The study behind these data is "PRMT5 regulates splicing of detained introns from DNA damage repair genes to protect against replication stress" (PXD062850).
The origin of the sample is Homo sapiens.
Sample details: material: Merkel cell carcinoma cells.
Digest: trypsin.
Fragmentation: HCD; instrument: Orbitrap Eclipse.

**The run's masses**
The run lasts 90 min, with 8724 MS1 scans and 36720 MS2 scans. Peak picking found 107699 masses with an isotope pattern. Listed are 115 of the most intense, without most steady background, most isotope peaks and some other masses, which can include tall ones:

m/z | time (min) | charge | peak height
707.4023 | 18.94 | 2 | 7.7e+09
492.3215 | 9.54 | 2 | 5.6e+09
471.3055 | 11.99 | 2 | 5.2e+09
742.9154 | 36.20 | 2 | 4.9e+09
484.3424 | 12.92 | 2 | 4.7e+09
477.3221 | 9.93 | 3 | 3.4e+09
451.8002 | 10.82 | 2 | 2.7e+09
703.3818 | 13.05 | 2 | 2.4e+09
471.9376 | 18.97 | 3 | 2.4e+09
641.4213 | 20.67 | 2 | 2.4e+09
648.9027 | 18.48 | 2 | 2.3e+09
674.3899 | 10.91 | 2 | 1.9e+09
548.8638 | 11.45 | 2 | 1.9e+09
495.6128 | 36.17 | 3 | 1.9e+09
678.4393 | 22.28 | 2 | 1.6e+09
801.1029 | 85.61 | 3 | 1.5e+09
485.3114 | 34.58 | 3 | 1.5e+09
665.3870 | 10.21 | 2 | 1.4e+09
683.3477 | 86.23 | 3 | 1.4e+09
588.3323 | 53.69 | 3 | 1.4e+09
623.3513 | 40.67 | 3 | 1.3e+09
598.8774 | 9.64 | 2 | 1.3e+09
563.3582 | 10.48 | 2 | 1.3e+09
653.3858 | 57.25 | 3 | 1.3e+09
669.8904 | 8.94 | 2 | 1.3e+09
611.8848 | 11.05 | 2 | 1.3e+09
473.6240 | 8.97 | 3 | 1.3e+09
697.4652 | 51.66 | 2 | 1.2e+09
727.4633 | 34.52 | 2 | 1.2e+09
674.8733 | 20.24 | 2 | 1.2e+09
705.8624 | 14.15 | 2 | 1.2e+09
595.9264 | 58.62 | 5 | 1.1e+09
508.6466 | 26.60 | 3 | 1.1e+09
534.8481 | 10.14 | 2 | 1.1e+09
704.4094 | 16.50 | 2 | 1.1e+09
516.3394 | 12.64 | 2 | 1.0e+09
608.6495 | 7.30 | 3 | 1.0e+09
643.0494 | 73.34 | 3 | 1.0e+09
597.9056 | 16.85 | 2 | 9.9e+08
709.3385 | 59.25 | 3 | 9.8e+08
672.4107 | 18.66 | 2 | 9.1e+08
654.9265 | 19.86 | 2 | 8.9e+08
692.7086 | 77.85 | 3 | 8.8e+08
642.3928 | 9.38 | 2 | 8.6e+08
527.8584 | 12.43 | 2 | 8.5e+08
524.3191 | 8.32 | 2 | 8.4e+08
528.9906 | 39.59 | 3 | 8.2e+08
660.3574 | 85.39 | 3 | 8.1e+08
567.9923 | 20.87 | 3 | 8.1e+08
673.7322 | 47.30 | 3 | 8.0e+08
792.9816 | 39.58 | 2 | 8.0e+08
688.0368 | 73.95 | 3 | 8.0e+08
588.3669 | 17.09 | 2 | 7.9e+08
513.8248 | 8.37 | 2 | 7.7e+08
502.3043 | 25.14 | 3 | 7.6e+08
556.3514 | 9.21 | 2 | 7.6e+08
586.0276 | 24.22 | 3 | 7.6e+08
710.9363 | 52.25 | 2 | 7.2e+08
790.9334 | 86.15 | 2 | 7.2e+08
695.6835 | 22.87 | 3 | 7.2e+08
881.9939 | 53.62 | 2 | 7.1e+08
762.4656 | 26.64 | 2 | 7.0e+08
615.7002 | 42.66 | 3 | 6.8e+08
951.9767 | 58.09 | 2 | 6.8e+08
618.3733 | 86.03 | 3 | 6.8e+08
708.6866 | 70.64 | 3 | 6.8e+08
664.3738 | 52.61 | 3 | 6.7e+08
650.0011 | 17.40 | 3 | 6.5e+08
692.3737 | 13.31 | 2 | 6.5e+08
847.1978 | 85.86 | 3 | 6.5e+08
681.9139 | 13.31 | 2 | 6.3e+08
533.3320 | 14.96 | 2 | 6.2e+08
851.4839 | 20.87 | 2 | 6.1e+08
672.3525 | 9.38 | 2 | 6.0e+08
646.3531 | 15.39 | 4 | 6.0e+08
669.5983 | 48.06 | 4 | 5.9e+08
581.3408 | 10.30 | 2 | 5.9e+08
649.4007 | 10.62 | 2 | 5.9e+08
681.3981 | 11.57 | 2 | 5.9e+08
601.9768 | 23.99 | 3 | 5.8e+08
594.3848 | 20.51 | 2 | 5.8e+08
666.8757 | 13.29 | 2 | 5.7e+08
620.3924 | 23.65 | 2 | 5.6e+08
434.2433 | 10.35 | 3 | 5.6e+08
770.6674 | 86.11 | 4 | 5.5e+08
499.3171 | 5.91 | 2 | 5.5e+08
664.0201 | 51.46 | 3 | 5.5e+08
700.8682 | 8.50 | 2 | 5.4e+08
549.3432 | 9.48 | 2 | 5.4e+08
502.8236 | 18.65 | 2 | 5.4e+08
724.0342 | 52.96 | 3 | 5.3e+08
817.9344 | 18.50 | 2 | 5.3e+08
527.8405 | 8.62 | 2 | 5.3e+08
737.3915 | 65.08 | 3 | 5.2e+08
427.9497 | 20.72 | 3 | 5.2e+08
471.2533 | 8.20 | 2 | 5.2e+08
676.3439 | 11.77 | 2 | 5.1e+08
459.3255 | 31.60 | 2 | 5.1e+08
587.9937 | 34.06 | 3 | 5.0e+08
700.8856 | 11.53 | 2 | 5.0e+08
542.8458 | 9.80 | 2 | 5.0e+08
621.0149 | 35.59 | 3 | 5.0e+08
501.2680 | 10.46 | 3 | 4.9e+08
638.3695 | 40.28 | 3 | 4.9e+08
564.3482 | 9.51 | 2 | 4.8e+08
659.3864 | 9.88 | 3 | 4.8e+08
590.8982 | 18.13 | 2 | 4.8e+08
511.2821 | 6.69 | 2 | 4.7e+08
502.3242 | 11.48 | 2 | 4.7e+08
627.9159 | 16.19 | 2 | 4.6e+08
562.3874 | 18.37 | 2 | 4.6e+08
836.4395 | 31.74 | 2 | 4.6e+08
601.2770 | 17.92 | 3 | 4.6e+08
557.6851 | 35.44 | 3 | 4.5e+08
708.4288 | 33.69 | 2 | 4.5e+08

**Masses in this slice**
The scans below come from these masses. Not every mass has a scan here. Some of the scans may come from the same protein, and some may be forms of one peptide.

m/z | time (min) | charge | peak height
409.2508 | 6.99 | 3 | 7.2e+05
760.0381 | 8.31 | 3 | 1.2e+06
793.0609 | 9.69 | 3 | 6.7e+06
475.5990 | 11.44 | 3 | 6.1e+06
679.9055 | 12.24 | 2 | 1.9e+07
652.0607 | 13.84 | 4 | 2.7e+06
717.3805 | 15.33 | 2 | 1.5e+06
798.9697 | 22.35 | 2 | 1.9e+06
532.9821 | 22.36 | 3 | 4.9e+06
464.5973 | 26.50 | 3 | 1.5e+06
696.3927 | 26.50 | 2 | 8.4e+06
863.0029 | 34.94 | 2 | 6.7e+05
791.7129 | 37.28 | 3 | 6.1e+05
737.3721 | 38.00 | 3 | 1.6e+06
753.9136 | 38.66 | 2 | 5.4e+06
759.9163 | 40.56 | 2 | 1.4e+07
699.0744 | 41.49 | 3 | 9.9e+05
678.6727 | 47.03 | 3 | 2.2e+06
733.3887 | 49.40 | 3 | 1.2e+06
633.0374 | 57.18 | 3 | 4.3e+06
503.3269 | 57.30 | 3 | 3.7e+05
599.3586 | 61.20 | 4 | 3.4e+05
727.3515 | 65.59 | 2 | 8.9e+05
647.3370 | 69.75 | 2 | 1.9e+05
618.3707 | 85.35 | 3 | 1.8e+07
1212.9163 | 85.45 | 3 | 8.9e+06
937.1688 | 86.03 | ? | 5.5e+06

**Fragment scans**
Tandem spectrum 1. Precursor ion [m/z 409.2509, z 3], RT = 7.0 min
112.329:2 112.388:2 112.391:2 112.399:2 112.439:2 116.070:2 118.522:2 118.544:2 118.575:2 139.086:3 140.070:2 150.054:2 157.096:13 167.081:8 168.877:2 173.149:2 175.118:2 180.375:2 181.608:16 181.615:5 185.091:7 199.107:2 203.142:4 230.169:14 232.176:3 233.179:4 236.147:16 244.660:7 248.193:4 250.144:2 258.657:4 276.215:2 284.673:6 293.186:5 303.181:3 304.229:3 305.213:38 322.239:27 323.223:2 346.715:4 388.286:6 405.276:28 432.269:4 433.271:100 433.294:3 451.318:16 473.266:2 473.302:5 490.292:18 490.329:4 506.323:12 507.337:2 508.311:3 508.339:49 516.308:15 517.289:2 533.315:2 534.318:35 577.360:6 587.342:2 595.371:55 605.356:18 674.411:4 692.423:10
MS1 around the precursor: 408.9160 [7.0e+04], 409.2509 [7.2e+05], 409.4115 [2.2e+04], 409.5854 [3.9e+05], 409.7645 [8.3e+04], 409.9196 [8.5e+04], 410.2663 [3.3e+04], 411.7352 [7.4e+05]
Call: not identified

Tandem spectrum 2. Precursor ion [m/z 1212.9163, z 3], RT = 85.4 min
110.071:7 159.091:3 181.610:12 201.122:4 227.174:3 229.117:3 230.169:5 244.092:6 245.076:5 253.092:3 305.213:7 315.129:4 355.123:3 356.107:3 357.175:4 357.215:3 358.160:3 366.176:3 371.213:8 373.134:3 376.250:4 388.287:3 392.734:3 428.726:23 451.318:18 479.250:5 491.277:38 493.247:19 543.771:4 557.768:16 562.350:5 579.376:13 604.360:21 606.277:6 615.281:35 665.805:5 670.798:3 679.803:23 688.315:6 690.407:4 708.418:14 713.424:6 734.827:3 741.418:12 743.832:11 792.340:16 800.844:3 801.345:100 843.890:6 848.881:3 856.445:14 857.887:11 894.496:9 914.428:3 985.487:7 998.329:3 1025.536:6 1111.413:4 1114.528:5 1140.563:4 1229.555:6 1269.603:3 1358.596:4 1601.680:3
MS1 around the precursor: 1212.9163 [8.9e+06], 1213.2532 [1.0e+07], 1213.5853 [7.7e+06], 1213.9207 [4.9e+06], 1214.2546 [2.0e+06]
Call: [+304.2071]-ADLHDEEDEQDILLAQDLEDMWEQK[+304.2071] [99%]
Peak assignments:
451.318 y1
579.376 y2
708.418 y3
894.496 y4
1025.536 y5
1140.563 y6
1269.603 y7
376.250 b1
491.277 b2
604.360 b3
741.418 b4
371.213 b4^2+
856.445 b5
428.726 b5^2+
985.487 b6
493.247 b6^2+
1114.528 b7
557.768 b7^2+
1229.555 b8
615.281 b8^2+
1358.596 b9
679.803 b9^2+
743.832 b10^2+
1601.680 b11
801.345 b11^2+
857.887 b12^2+
914.428 b13^2+
562.350 y2-17
690.407 y3-18
606.277 b8-18^2+
670.798 b9-18^2+
734.827 b10-18^2+
792.340 b11-18^2+
848.881 b12-18^2+
713.424 a4
201.122 internal DL-28
227.174 internal IL
229.117 internal DL
244.092 internal QD
245.076 internal DE
253.092 internal HD
315.129 internal AQD
355.123 internal DEQ-18
357.175 internal QDI
358.160 internal DLE
366.176 internal DLH
373.134 internal DEQ
110.071 immonium H
159.091 immonium W
305.213 intact tag

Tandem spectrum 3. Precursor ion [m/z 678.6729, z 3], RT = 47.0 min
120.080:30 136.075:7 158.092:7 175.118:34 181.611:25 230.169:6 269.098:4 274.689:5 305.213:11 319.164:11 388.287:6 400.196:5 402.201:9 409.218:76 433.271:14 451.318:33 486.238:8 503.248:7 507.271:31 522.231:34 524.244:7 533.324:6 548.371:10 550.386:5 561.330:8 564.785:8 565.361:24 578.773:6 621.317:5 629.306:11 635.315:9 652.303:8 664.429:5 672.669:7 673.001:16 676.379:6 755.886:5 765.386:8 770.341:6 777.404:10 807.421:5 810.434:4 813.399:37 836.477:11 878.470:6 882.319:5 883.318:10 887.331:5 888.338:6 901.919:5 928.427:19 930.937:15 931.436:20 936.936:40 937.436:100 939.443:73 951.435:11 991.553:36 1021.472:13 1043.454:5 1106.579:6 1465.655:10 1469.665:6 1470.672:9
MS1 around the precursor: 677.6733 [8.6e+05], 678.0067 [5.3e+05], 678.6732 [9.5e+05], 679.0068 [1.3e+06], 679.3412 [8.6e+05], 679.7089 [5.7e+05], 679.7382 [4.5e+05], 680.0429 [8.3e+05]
Call: [+304.2071]-QQSEEDLLLQDFSR, carrying a sodium ion in place of a proton (+21.982 Da) at an undetermined site [90%]
Peak assignments:
175.118 y1
409.218 y3
524.244 y4
652.303 y5
765.386 y6
878.470 y7
991.553 y8
1106.579 y9
629.306 y10^2+
433.271 b1
561.330 b2
777.404 b4
928.427 b5
1043.454 b6
158.092 y1-17
672.669 precursor-18^3+
673.001 precursor-17^3+
120.080 immonium F
305.213 intact tag

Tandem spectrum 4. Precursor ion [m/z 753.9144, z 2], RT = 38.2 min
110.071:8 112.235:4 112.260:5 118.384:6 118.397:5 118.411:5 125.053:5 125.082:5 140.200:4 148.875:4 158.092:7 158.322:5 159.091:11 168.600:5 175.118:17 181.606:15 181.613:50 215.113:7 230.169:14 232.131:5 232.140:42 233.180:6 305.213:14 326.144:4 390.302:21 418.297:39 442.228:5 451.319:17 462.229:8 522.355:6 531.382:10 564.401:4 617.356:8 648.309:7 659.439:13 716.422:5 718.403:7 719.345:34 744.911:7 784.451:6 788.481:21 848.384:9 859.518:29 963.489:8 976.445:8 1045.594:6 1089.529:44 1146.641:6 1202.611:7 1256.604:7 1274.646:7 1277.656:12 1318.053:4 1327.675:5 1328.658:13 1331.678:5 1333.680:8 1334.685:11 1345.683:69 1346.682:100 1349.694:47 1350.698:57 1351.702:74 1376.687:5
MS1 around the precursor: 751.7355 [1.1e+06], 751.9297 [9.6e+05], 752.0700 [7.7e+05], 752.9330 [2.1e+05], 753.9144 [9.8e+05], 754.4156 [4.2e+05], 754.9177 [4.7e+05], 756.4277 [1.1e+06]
Call: [+304.2071]-ILQEAWTEGR [99%]
Peak assignments:
175.118 y1
232.140 y2
462.229 y4
648.309 y5
719.345 y6
848.384 y7
976.445 y8
1089.529 y9
418.297 b1
531.382 b2
659.439 b3
788.481 b4
859.518 b5
1045.594 b6
1146.641 b7
158.092 y1-17
215.113 y2-17
390.302 a1
744.911 precursor-18^2+
442.228 internal LQEA
159.091 immonium W
305.213 intact tag

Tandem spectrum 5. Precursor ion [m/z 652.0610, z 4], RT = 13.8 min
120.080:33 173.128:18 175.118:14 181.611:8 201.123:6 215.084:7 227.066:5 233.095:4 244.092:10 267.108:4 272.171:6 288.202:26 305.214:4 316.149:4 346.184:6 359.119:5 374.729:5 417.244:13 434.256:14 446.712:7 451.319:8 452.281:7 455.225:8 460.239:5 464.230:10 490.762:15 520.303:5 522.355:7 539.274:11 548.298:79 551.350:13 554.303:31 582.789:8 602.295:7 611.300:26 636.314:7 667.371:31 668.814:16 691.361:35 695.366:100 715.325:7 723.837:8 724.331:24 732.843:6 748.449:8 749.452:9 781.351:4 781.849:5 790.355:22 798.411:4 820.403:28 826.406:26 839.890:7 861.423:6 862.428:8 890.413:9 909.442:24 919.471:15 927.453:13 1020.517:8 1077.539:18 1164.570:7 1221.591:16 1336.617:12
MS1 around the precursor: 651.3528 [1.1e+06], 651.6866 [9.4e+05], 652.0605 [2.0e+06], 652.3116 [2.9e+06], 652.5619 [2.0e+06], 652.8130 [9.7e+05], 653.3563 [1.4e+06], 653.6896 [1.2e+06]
Call: [+304.2071]-ENFMTVDQDGSGTVEHHELR [99%]
Peak assignments:
175.118 y1
288.202 y2
417.244 y3
554.303 y4
691.361 y5
346.184 y5^2+
820.403 y6
919.471 y7
460.239 y7^2+
1020.517 y8
1077.539 y9
539.274 y9^2+
1164.570 y10
582.789 y10^2+
1221.591 y11
611.300 y11^2+
1336.617 y12
668.814 y12^2+
732.843 y13^2+
790.355 y14^2+
839.890 y15^2+
890.413 y16^2+
434.256 b1
548.298 b2
695.366 b3
826.406 b4
927.453 b5
602.295 y11-18^2+
723.837 y13-18^2+
724.331 y13-17^2+
781.351 y14-18^2+
781.849 y14-17^2+
909.442 b5-18
520.303 a2
667.371 a3
798.411 a4
173.128 internal TV-28
201.123 internal TV
215.084 internal MT-18
233.095 internal MT
244.092 internal DQ
267.108 internal EH
316.149 internal TVD
359.119 internal DQD
120.080 immonium F
305.214 intact tag

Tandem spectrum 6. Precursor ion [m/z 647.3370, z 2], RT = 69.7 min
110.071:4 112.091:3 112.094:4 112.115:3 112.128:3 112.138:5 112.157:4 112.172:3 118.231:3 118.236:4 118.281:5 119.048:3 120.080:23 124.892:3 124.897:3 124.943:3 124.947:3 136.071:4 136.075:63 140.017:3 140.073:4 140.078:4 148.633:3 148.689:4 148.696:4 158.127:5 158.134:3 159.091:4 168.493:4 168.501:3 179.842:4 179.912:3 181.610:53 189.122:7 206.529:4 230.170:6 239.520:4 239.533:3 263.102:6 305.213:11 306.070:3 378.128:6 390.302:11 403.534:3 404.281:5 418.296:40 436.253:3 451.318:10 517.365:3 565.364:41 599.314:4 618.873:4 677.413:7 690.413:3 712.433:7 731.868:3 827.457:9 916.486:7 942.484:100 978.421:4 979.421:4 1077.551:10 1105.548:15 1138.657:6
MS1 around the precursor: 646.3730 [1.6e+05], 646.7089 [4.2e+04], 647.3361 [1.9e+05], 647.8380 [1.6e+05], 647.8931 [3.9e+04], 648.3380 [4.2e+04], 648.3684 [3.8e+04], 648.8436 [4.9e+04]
Call: [+304.2071]-IFFDDYVA [98%]
Peak assignments:
189.122 y2
418.296 b1
565.364 b2
712.433 b3
827.457 b4
942.484 b5
1105.548 b6
390.302 a1
1077.551 a6
263.102 internal FD
378.128 internal FDD
120.080 immonium F
136.075 immonium Y
305.213 intact tag

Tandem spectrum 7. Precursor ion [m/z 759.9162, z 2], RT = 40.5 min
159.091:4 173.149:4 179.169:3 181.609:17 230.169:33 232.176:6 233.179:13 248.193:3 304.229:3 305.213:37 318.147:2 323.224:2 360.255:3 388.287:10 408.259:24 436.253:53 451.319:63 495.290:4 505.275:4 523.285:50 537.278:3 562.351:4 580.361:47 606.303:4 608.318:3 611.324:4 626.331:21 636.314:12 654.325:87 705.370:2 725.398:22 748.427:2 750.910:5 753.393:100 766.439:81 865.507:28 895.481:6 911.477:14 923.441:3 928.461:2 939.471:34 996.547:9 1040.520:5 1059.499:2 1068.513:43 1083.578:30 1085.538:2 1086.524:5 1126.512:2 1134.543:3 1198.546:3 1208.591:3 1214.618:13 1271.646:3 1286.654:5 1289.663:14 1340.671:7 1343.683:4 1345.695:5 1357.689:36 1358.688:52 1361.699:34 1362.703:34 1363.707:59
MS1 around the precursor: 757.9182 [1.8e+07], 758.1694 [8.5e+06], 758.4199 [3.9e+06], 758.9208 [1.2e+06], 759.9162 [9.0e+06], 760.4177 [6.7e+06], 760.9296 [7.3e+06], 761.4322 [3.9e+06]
Call: [+304.2071]-MSMVWEK[+304.2071] [99%]
Peak assignments:
451.319 y1
580.361 y2
766.439 y3
865.507 y4
996.547 y5
1083.578 y6
436.253 b1
523.285 b2
654.325 b3
753.393 b4
939.471 b5
1068.513 b6
562.351 y2-18
748.427 y3-18
505.275 b2-18
636.314 b3-18
408.259 a1
495.290 a2
626.331 a3
725.398 a4
911.477 a5
1040.520 a6
750.910 precursor-18^2+
318.147 internal SMV
159.091 immonium W
305.213 intact tag

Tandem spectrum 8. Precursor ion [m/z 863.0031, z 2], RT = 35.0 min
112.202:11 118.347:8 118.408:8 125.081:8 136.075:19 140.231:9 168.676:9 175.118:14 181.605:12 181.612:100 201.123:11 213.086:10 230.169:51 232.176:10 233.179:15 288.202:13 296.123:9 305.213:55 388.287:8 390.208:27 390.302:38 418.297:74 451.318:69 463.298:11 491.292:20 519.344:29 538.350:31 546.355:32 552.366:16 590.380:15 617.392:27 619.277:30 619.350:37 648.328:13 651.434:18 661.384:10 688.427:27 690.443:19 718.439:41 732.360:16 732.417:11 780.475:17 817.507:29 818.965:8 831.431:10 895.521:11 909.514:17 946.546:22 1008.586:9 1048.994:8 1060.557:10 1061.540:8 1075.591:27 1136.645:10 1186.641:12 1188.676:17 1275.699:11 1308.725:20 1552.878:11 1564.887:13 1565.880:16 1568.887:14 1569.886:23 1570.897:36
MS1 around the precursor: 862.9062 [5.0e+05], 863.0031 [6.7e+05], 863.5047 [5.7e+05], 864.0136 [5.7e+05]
Call: [+304.2071]-INEAVNDLTK[+304.2071] [99%]
Peak assignments:
451.318 y1
552.366 y2
780.475 y4
418.297 b1
661.384 b3
732.417 b4
1060.557 b7
390.302 a1
305.213 intact tag

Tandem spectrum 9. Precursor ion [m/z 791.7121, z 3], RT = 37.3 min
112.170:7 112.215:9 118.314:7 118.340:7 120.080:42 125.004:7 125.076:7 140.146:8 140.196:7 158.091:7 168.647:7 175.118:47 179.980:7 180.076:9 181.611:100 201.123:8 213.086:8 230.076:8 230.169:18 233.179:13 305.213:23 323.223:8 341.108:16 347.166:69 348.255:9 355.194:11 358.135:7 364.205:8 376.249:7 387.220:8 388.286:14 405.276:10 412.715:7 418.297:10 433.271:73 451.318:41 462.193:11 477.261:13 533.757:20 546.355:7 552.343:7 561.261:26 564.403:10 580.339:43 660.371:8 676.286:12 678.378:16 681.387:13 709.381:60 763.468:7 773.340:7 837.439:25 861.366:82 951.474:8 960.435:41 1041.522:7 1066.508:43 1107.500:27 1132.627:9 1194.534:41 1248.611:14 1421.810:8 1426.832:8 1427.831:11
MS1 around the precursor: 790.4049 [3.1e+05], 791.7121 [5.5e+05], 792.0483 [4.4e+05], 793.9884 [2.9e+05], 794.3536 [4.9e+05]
Call: [+304.2071]-QFEQNDLSFVGQDVDGDR [99%]
Peak assignments:
175.118 y1
347.166 y3
462.193 y4
561.261 y5
676.286 y6
861.366 y8
960.435 y9
1107.500 y10
1194.534 y11
433.271 b1
580.339 b2
709.381 b3
837.439 b4
951.474 b5
1066.508 b6
158.091 y1-17
1248.611 b8-18
405.276 a1
552.343 a2
681.387 a3
201.123 internal LS
230.076 internal ND
358.135 internal QND
120.080 immonium F
305.213 intact tag

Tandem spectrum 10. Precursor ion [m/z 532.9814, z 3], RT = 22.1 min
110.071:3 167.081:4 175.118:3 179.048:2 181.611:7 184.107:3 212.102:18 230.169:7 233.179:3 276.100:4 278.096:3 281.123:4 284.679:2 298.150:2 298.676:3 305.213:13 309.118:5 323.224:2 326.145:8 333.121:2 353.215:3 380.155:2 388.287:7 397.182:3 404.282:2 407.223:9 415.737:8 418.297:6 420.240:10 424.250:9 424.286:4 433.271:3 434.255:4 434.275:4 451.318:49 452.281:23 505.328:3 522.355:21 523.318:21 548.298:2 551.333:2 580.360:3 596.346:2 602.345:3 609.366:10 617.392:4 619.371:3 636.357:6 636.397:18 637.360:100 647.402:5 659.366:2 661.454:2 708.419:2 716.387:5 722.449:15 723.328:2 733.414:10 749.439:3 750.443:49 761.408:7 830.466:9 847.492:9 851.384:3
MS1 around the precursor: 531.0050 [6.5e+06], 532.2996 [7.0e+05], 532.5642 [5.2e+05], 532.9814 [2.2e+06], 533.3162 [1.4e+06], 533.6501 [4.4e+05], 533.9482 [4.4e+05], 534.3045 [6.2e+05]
Call: [+304.2071]-FANLPNNAK[+304.2071] [99%]
Peak assignments:
451.318 y1
522.355 y2
636.397 y3
424.250 y5^2+
452.281 b1
523.318 b2
637.360 b3
750.443 b4
847.492 b5
505.328 y2-17
619.371 y3-17
415.737 y5-17^2+
733.414 b4-17
830.466 b5-17
424.286 a1
609.366 a3
722.449 a4
184.107 internal PN-28
212.102 internal PN
326.145 internal PNN
397.182 internal PNNA
305.213 intact tag

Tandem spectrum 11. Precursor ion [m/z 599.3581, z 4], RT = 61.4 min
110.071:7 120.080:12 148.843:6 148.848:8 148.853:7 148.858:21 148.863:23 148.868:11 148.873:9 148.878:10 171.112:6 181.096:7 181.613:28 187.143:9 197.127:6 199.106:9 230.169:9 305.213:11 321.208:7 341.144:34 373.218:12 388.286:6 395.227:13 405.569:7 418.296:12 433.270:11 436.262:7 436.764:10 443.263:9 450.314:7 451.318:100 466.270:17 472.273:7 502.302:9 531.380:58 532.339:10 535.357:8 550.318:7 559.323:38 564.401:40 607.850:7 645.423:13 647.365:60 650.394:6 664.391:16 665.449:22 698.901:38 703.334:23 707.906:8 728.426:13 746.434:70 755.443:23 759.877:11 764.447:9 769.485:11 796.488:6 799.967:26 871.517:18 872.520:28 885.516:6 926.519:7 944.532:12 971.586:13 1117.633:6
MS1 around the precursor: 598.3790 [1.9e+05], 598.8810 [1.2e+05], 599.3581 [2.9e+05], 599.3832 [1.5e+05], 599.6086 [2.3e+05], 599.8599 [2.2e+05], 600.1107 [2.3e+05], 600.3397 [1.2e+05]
Call: [+304.2071]-LLHTPHNPISLAMTLK[+304.2071] [99%]
Peak assignments:
451.318 y1
564.401 y2
665.449 y3
796.488 y4
418.296 b1
531.380 b2
769.485 b4
502.302 b6^2+
1117.633 b7
559.323 b7^2+
373.218 b7^3+
607.850 b8^2+
405.569 b8^3+
664.391 b9^2+
443.263 b9^3+
707.906 b10^2+
472.273 b10^3+
764.447 b11^2+
799.967 b12^2+
550.318 b7-18^2+
698.901 b10-18^2+
755.443 b11-18^2+
171.112 internal TP-28
181.096 internal TP-18
199.106 internal TP
110.071 immonium H
305.213 intact tag

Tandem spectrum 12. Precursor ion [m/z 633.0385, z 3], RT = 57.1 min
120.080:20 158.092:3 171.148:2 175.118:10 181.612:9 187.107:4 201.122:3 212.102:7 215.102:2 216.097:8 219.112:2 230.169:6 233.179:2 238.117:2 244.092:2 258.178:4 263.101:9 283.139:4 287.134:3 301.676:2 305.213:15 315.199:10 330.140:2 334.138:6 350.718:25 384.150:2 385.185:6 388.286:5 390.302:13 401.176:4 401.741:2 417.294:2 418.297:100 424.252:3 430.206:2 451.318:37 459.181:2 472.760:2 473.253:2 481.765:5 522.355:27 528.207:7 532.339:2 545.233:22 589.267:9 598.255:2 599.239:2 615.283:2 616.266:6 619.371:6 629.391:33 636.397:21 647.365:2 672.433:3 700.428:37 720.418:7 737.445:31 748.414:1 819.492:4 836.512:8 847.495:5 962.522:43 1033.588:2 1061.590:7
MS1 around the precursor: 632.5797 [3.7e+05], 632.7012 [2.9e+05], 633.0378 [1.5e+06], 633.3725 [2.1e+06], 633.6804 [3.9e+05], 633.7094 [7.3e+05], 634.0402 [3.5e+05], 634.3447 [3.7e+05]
Call: [+304.2071]-IPNAFDVVTNAK[+304.2071] [99%]
Peak assignments:
451.318 y1
522.355 y2
636.397 y3
737.445 y4
836.512 y5
418.297 b1
629.391 b3
700.428 b4
847.495 b5
962.522 b6
1061.590 b7
619.371 y3-17
720.418 y4-17
819.492 y5-17
1033.588 y7-17
390.302 a1
672.433 a4
187.107 internal DV-28
201.122 internal VT
212.102 internal PN
215.102 internal DV
216.097 internal TN
219.112 internal AF
263.101 internal FD
283.139 internal PNA
287.134 internal TNA
334.138 internal AFD
430.206 internal PNAF
545.233 internal PNAFD
120.080 immonium F
305.213 intact tag

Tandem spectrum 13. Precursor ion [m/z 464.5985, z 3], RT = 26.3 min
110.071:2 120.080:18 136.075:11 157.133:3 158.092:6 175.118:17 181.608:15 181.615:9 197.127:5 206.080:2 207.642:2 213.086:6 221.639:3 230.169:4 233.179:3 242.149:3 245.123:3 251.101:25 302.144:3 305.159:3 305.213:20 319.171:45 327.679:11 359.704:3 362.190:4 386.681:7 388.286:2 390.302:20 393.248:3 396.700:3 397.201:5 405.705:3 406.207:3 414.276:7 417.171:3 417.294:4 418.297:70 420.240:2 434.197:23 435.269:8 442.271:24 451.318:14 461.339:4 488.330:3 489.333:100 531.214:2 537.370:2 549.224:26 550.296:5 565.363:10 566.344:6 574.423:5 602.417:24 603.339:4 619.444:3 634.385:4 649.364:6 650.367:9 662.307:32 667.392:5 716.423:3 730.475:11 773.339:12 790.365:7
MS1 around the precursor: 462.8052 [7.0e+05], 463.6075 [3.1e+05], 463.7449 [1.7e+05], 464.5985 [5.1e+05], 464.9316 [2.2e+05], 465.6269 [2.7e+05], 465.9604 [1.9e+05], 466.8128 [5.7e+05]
Call: [+304.2071]-IALQLDDGSR [99%]
Peak assignments:
175.118 y1
319.171 y3
434.197 y4
549.224 y5
662.307 y6
790.365 y7
418.297 b1
489.333 b2
602.417 b3
730.475 b4
158.092 y1-17
245.123 y2-17
302.144 y3-17
417.171 y4-17
531.214 y5-18
773.339 y7-17
386.681 y7-18^2+
390.302 a1
461.339 a2
574.423 a3
242.149 internal LQ
305.213 intact tag

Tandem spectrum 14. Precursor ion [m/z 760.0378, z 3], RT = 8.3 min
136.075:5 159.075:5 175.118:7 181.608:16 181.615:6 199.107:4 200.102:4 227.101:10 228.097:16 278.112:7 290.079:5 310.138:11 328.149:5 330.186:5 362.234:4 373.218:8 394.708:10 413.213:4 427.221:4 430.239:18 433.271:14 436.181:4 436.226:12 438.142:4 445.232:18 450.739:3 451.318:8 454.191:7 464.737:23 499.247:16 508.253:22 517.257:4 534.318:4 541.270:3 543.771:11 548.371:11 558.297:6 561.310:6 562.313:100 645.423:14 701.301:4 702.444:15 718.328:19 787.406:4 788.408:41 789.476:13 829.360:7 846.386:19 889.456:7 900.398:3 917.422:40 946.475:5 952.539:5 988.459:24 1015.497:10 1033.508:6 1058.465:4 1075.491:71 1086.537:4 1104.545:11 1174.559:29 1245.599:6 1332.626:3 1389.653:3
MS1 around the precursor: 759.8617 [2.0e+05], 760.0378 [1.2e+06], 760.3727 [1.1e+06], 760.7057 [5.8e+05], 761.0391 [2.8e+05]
Call: [+304.2071]-GAEPETGSAVSAAQC[+57.0215]QGPTR [99%]
Peak assignments:
175.118 y1
373.218 y3
430.239 y4
558.297 y5
718.328 y6
846.386 y7
917.422 y8
988.459 y9
1075.491 y10
1174.559 y11
1245.599 y12
1332.626 y13
1389.653 y14
362.234 b1
433.271 b2
562.313 b3
788.408 b5
889.456 b6
946.475 b7
1033.508 b8
1104.545 b9
413.213 y4-17
541.270 y5-17
701.301 y6-17
829.360 y7-17
900.398 y8-17
1058.465 y10-17
1015.497 b8-18
1086.537 b9-18
534.318 a3
159.075 internal TG
199.107 internal PT
200.102 internal AQ
227.101 internal EP
310.138 internal PET-18
328.149 internal PET

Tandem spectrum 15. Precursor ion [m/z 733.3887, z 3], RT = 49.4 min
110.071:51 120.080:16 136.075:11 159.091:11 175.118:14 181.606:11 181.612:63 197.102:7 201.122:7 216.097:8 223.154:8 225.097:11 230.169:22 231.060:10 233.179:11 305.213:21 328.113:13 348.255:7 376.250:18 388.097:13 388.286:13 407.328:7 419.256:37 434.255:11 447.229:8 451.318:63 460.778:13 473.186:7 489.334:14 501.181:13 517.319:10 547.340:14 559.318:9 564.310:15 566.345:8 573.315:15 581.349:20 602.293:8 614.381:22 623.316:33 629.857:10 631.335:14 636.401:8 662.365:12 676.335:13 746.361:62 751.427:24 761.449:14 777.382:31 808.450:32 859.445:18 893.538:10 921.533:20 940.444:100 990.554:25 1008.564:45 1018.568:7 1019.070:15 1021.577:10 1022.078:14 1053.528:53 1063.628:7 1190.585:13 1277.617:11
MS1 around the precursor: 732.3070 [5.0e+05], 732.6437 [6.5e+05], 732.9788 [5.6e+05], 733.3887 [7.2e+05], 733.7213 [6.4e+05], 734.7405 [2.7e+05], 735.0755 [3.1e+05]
Call: [+304.2071]-ALFDGLSHIYTTQGQSR [99%]
Peak assignments:
175.118 y1
447.229 y4
676.335 y6
777.382 y7
940.444 y8
1053.528 y9
1190.585 y10
1277.617 y11
376.250 b1
489.334 b2
636.401 b3
751.427 b4
808.450 b5
921.533 b6
1008.564 b7
573.315 b8^2+
629.857 b9^2+
990.554 b7-18
564.310 b8-18^2+
348.255 a1
893.538 a6
197.102 internal SH-28
201.122 internal LS
216.097 internal QS
225.097 internal SH
110.071 immonium H
120.080 immonium F
136.075 immonium Y
305.213 intact tag

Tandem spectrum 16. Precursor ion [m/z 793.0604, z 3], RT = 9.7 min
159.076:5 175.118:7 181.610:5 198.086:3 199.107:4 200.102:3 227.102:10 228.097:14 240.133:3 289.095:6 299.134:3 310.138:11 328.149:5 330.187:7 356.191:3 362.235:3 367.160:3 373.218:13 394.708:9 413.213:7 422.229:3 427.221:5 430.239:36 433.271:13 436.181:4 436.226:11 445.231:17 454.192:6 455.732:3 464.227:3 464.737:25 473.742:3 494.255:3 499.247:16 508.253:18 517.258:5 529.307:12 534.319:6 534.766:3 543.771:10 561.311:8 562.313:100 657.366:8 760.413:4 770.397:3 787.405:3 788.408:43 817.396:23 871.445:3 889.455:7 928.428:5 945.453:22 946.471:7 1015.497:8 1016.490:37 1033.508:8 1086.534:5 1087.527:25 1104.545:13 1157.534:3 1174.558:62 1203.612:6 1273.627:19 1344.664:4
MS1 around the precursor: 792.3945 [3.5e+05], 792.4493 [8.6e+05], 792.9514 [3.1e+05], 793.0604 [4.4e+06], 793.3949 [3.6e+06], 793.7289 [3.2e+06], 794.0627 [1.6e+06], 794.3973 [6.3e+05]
Call: [+304.2071]-GAEPETGSAVSAAQC[+57.0215]QVGPTR [99%]
Peak assignments:
175.118 y1
373.218 y3
430.239 y4
529.307 y5
657.366 y6
817.396 y7
945.453 y8
1016.490 y9
1087.527 y10
1174.558 y11
1273.627 y12
1344.664 y13
362.235 b1
433.271 b2
562.313 b3
788.408 b5
889.455 b6
946.471 b7
1033.508 b8
1104.545 b9
1203.612 b10
356.191 y3-17
413.213 y4-17
928.428 y8-17
464.227 y8-18^2+
1157.534 y11-17
770.397 b5-18
871.445 b6-18
1015.497 b8-18
1086.534 b9-18
534.319 a3
760.413 a5
159.076 internal TG
199.107 internal PT
200.102 internal AQ
227.102 internal EP
289.095 internal QC[+57.0215]
310.138 internal PET-18
328.149 internal PET

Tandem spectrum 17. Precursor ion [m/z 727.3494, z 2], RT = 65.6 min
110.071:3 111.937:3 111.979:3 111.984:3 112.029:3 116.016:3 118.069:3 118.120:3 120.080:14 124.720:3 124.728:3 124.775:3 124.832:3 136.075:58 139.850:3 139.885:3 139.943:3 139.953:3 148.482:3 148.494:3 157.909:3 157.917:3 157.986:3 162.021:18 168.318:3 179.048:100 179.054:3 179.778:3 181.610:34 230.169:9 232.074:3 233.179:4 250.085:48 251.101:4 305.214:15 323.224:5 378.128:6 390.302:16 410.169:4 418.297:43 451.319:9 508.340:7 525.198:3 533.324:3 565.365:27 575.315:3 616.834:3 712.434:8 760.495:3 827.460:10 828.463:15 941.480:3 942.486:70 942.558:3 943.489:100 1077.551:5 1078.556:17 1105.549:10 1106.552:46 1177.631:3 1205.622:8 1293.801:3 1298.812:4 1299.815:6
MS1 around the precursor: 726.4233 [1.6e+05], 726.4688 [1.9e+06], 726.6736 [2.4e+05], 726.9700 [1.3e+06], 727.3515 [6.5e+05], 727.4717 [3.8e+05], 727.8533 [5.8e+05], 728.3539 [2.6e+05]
Against scan 6, this peptide measures about 160.02 Da heavier. Shared peaks include that scan's b1, b2, b3, b4, b5 and b6.
Call: [+304.2071]-IFFDDYVAC[+57.0215] [99%]
Peak assignments:
179.048 y1
250.085 y2
418.297 b1
565.365 b2
712.434 b3
827.460 b4
942.486 b5
1105.549 b6
232.074 y2-18
390.302 a1
1077.551 a6
378.128 internal FDD
410.169 internal FFD
525.198 internal FFDD
120.080 immonium F
136.075 immonium Y
305.214 intact tag

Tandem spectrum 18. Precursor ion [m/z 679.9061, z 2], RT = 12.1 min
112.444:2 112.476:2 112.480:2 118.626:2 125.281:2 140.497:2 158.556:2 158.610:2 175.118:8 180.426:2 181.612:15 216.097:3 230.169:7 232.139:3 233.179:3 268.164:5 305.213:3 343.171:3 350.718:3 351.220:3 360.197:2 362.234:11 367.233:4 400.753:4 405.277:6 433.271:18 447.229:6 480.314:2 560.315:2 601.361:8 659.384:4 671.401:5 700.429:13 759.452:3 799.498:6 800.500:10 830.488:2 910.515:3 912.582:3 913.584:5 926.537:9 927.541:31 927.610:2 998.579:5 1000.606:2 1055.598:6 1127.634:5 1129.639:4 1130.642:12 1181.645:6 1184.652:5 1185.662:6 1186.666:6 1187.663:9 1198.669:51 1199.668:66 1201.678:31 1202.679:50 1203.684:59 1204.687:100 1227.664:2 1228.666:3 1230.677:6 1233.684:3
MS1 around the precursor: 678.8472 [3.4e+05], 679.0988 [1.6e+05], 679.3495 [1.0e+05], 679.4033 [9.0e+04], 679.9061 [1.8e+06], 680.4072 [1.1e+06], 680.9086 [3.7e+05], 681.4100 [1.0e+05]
Call: [+304.2071]-GAPAVVISQGR [99%]
Peak assignments:
175.118 y1
232.139 y2
360.197 y3
447.229 y4
560.315 y5
659.384 y6
926.537 y9
362.234 b1
433.271 b2
601.361 b4
700.429 b5
799.498 b6
912.582 b7
343.171 y3-17
405.277 a2
305.213 intact tag

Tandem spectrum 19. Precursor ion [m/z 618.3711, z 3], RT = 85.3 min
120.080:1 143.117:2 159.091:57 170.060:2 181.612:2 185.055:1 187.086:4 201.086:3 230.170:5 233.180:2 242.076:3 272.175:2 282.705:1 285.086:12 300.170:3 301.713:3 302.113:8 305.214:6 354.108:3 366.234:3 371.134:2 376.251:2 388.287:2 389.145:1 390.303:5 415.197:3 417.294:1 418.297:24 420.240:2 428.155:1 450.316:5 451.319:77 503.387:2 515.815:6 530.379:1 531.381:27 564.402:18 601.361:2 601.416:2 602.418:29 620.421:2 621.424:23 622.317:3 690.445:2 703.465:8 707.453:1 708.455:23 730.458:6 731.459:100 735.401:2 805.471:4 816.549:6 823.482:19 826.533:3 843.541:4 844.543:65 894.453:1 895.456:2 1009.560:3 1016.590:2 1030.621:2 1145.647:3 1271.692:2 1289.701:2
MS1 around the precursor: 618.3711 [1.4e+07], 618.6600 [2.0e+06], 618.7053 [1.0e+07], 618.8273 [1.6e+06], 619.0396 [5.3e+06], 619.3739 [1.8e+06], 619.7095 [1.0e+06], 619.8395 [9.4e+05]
Call: [+304.2071]-LIAELWDSGIK[+304.2071] [99%]
Peak assignments:
451.319 y1
564.402 y2
282.705 y2^2+
621.424 y3
708.455 y4
823.482 y5
1009.560 y6
418.297 b1
531.381 b2
602.418 b3
731.459 b4
844.543 b5
1030.621 b6
1145.647 b7
1289.701 b9
690.445 y4-18
805.471 y5-18
826.533 b5-18
1271.692 b9-18
390.303 a1
503.387 a2
703.465 a4
816.549 a5
201.086 internal AE
272.175 internal LW-28
300.170 internal LW
302.113 internal WD
371.134 internal WDS-18
389.145 internal WDS
415.197 internal LWD
159.091 immonium W
305.214 intact tag

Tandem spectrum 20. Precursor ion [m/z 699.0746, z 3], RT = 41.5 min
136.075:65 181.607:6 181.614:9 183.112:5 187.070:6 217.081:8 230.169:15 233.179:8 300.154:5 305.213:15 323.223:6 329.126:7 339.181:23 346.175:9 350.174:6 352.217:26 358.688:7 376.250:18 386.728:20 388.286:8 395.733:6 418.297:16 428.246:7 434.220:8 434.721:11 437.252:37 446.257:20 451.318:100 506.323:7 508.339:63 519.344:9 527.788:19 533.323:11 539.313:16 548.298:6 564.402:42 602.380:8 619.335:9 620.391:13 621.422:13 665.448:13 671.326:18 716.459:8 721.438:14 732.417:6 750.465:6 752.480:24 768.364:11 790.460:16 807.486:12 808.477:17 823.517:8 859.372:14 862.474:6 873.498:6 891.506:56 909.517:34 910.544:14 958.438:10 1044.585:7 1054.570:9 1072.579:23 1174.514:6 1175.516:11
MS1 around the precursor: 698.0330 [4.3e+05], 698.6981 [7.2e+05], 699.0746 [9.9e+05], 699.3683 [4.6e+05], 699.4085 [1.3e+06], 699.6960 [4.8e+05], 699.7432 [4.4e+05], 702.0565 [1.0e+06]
Call: [+304.2071]-ITTTSTYISASTLK[+304.2071] [99%]
Peak assignments:
451.318 y1
564.402 y2
665.448 y3
752.480 y4
823.517 y5
910.544 y6
418.297 b1
519.344 b2
620.391 b3
721.438 b4
808.477 b5
909.517 b6
1072.579 b7
602.380 b3-18
790.460 b5-18
891.506 b6-18
1054.570 b7-18
1044.585 a7
136.075 immonium Y
305.213 intact tag

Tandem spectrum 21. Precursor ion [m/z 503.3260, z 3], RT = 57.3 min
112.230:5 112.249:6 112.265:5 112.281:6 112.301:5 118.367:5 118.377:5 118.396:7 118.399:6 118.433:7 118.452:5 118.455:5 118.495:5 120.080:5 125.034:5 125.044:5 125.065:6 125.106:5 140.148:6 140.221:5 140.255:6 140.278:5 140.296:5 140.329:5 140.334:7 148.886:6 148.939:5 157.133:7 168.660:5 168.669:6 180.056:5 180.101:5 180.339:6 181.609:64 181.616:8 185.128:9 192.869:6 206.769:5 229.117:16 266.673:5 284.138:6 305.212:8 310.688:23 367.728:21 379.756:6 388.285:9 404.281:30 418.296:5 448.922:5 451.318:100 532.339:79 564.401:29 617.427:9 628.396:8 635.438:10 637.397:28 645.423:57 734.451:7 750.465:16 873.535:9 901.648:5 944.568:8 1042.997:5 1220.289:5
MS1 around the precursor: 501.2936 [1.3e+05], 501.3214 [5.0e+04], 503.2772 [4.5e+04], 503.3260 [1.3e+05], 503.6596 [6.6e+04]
Call: [+304.2071]-VQLIDALK[+304.2071] [99%]
Peak assignments:
451.318 y1
564.401 y2
635.438 y3
750.465 y4
404.281 b1
532.339 b2
645.423 b3
873.535 b5
944.568 b6
628.396 b3-17
617.427 a3
157.133 internal AL-28
185.128 internal AL
229.117 internal ID
305.212 intact tag

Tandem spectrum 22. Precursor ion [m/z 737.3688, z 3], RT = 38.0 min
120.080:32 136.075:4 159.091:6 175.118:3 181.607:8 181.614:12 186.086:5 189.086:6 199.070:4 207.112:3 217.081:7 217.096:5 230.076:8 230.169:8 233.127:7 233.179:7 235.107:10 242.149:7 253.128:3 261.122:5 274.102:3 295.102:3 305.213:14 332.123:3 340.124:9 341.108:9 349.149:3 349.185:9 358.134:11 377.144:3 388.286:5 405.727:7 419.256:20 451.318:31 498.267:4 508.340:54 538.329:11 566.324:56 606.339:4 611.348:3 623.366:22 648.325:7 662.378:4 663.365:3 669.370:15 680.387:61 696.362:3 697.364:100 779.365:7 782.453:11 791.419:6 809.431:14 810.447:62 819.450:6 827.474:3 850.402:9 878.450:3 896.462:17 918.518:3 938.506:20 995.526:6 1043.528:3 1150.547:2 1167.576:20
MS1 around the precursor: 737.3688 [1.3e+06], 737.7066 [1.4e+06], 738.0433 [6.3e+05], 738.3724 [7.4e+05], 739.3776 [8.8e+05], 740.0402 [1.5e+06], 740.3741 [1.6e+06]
Call: [+304.2071]-NFMIQGGDFSEGN[+0.9840]GK[+304.2071] [99%]
Peak assignments:
451.318 y1
508.340 y2
623.366 y3
680.387 y4
809.431 y5
896.462 y6
1043.528 y7
419.256 b1
566.324 b2
697.364 b3
810.447 b4
938.506 b5
995.526 b6
1167.576 b8
606.339 y3-17
662.378 y4-18
663.365 y4-17
791.419 y5-18
878.450 y6-18
1150.547 b8-17
538.329 a2
669.370 a3
782.453 a4
186.086 internal QG
189.086 internal SE-28
199.070 internal SE-18
207.112 internal FS-28
217.081 internal SE
217.096 internal FS-18
230.076 internal GGD
235.107 internal FS
242.149 internal IQ
274.102 internal SEG
358.134 internal QGGD
377.144 internal GGDF
120.080 immonium F
305.213 intact tag

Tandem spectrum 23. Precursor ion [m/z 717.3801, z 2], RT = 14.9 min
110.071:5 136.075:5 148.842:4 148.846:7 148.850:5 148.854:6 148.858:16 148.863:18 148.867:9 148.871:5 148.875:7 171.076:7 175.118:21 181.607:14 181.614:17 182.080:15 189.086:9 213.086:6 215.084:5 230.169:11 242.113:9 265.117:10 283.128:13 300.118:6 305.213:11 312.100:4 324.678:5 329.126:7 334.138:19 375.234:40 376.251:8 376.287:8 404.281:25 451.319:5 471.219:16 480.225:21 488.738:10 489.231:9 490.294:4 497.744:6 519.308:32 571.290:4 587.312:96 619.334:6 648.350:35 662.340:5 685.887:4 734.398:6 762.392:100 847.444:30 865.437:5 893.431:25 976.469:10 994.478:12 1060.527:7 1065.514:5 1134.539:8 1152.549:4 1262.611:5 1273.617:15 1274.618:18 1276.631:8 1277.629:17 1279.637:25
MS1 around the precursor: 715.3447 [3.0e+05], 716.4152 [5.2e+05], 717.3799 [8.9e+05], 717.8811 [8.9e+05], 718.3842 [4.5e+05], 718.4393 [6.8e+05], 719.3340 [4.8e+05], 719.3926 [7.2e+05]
Call: [+304.2071]-ANELDPDSLR [99%]
Peak assignments:
175.118 y1
375.234 y3
587.312 y5
376.251 b1
490.294 b2
619.334 b3
847.444 b5
300.118 internal PDS
305.213 intact tag

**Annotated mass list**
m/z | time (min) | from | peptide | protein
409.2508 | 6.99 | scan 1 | unassigned | -
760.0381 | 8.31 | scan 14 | [+304.2071]-GAEPETGSAVSAAQC[+57.0215]QGPTR | a variant or close relative of EIF2B4
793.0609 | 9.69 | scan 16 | [+304.2071]-GAEPETGSAVSAAQC[+57.0215]QVGPTR | EIF2B4
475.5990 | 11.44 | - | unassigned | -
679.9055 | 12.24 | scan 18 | [+304.2071]-GAPAVVISQGR | DPYSL4
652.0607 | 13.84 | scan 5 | [+304.2071]-ENFMTVDQDGSGTVEHHELR | GCA
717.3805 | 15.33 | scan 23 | [+304.2071]-ANELDPDSLR | KAT6B
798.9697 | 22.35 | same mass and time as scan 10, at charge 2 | [+304.2071]-FANLPNNAK[+304.2071] | ASPSCR1
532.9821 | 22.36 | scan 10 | [+304.2071]-FANLPNNAK[+304.2071] | ASPSCR1
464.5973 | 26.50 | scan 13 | [+304.2071]-IALQLDDGSR | ASPSCR1
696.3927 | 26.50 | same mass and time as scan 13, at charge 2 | [+304.2071]-IALQLDDGSR | ASPSCR1
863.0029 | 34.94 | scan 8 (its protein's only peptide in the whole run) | [+304.2071]-INEAVNDLTK[+304.2071] | TTC13 (rests on one peptide)
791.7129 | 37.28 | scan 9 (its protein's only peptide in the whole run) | [+304.2071]-QFEQNDLSFVGQDVDGDR | CTPS2 (rests on one peptide)
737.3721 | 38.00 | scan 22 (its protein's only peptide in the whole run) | [+304.2071]-NFMIQGGDFSEGN[+0.9840]GK[+304.2071] | NKTR (rests on one peptide)
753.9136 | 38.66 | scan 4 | [+304.2071]-ILQEAWTEGR | EIF2B4
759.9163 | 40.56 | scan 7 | [+304.2071]-MSMVWEK[+304.2071] | DPYSL4
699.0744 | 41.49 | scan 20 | [+304.2071]-ITTTSTYISASTLK[+304.2071] | KAT6B
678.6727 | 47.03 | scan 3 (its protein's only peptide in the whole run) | [+304.2071]-QQSEEDLLLQDFSR + a sodium ion in place of a proton (+21.982 Da) (site open) | SSR3 (rests on one peptide)
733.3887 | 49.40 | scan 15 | [+304.2071]-ALFDGLSHIYTTQGQSR | KAT6B
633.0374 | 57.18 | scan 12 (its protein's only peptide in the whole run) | [+304.2071]-IPNAFDVVTNAK[+304.2071] | MAPK7 (rests on one peptide)
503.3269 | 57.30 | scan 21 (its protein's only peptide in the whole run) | [+304.2071]-VQLIDALK[+304.2071] | BBS7 (rests on one peptide)
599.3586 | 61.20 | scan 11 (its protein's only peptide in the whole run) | [+304.2071]-LLHTPHNPISLAMTLK[+304.2071] | SEPSECS (rests on one peptide)
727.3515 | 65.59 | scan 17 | [+304.2071]-IFFDDYVAC[+57.0215] | GCA
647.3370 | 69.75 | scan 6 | [+304.2071]-IFFDDYVA | GCA
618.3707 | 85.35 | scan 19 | [+304.2071]-LIAELWDSGIK[+304.2071] | HARS2
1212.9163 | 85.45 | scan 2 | [+304.2071]-ADLHDEEDEQDILLAQDLEDMWEQK[+304.2071] | MRPL46
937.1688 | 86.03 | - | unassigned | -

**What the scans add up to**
- Scans 4, 14 and 16: 3 peptides of Translation initiation factor eIF2B subunit delta (EIF2B4, Q9UI10) or of its close relatives.
- Scans 5, 6 and 17: 3 peptides of Grancalcin (GCA, P28676). These scans cover residues 126-145 and 173-181 of its 217 residues.
- Scans 7 and 18: 2 peptides of Dihydropyrimidinase-related protein 4 (DPYSL4, O14531). These scans cover residues 362-368 and 441-451 of its 572 residues.
- Scans 10 and 13: 2 peptides of Tether containing UBX domain for GLUT4 (ASPSCR1, Q9BZE9). These scans cover residues 67-75 and 94-103 of its 553 residues.
- Scans 15, 20 and 23: 3 peptides of Histone acetyltransferase KAT6B (KAT6B, Q8WYB5). These scans cover residues 413-426, 542-558 and 977-986 of its 2073 residues.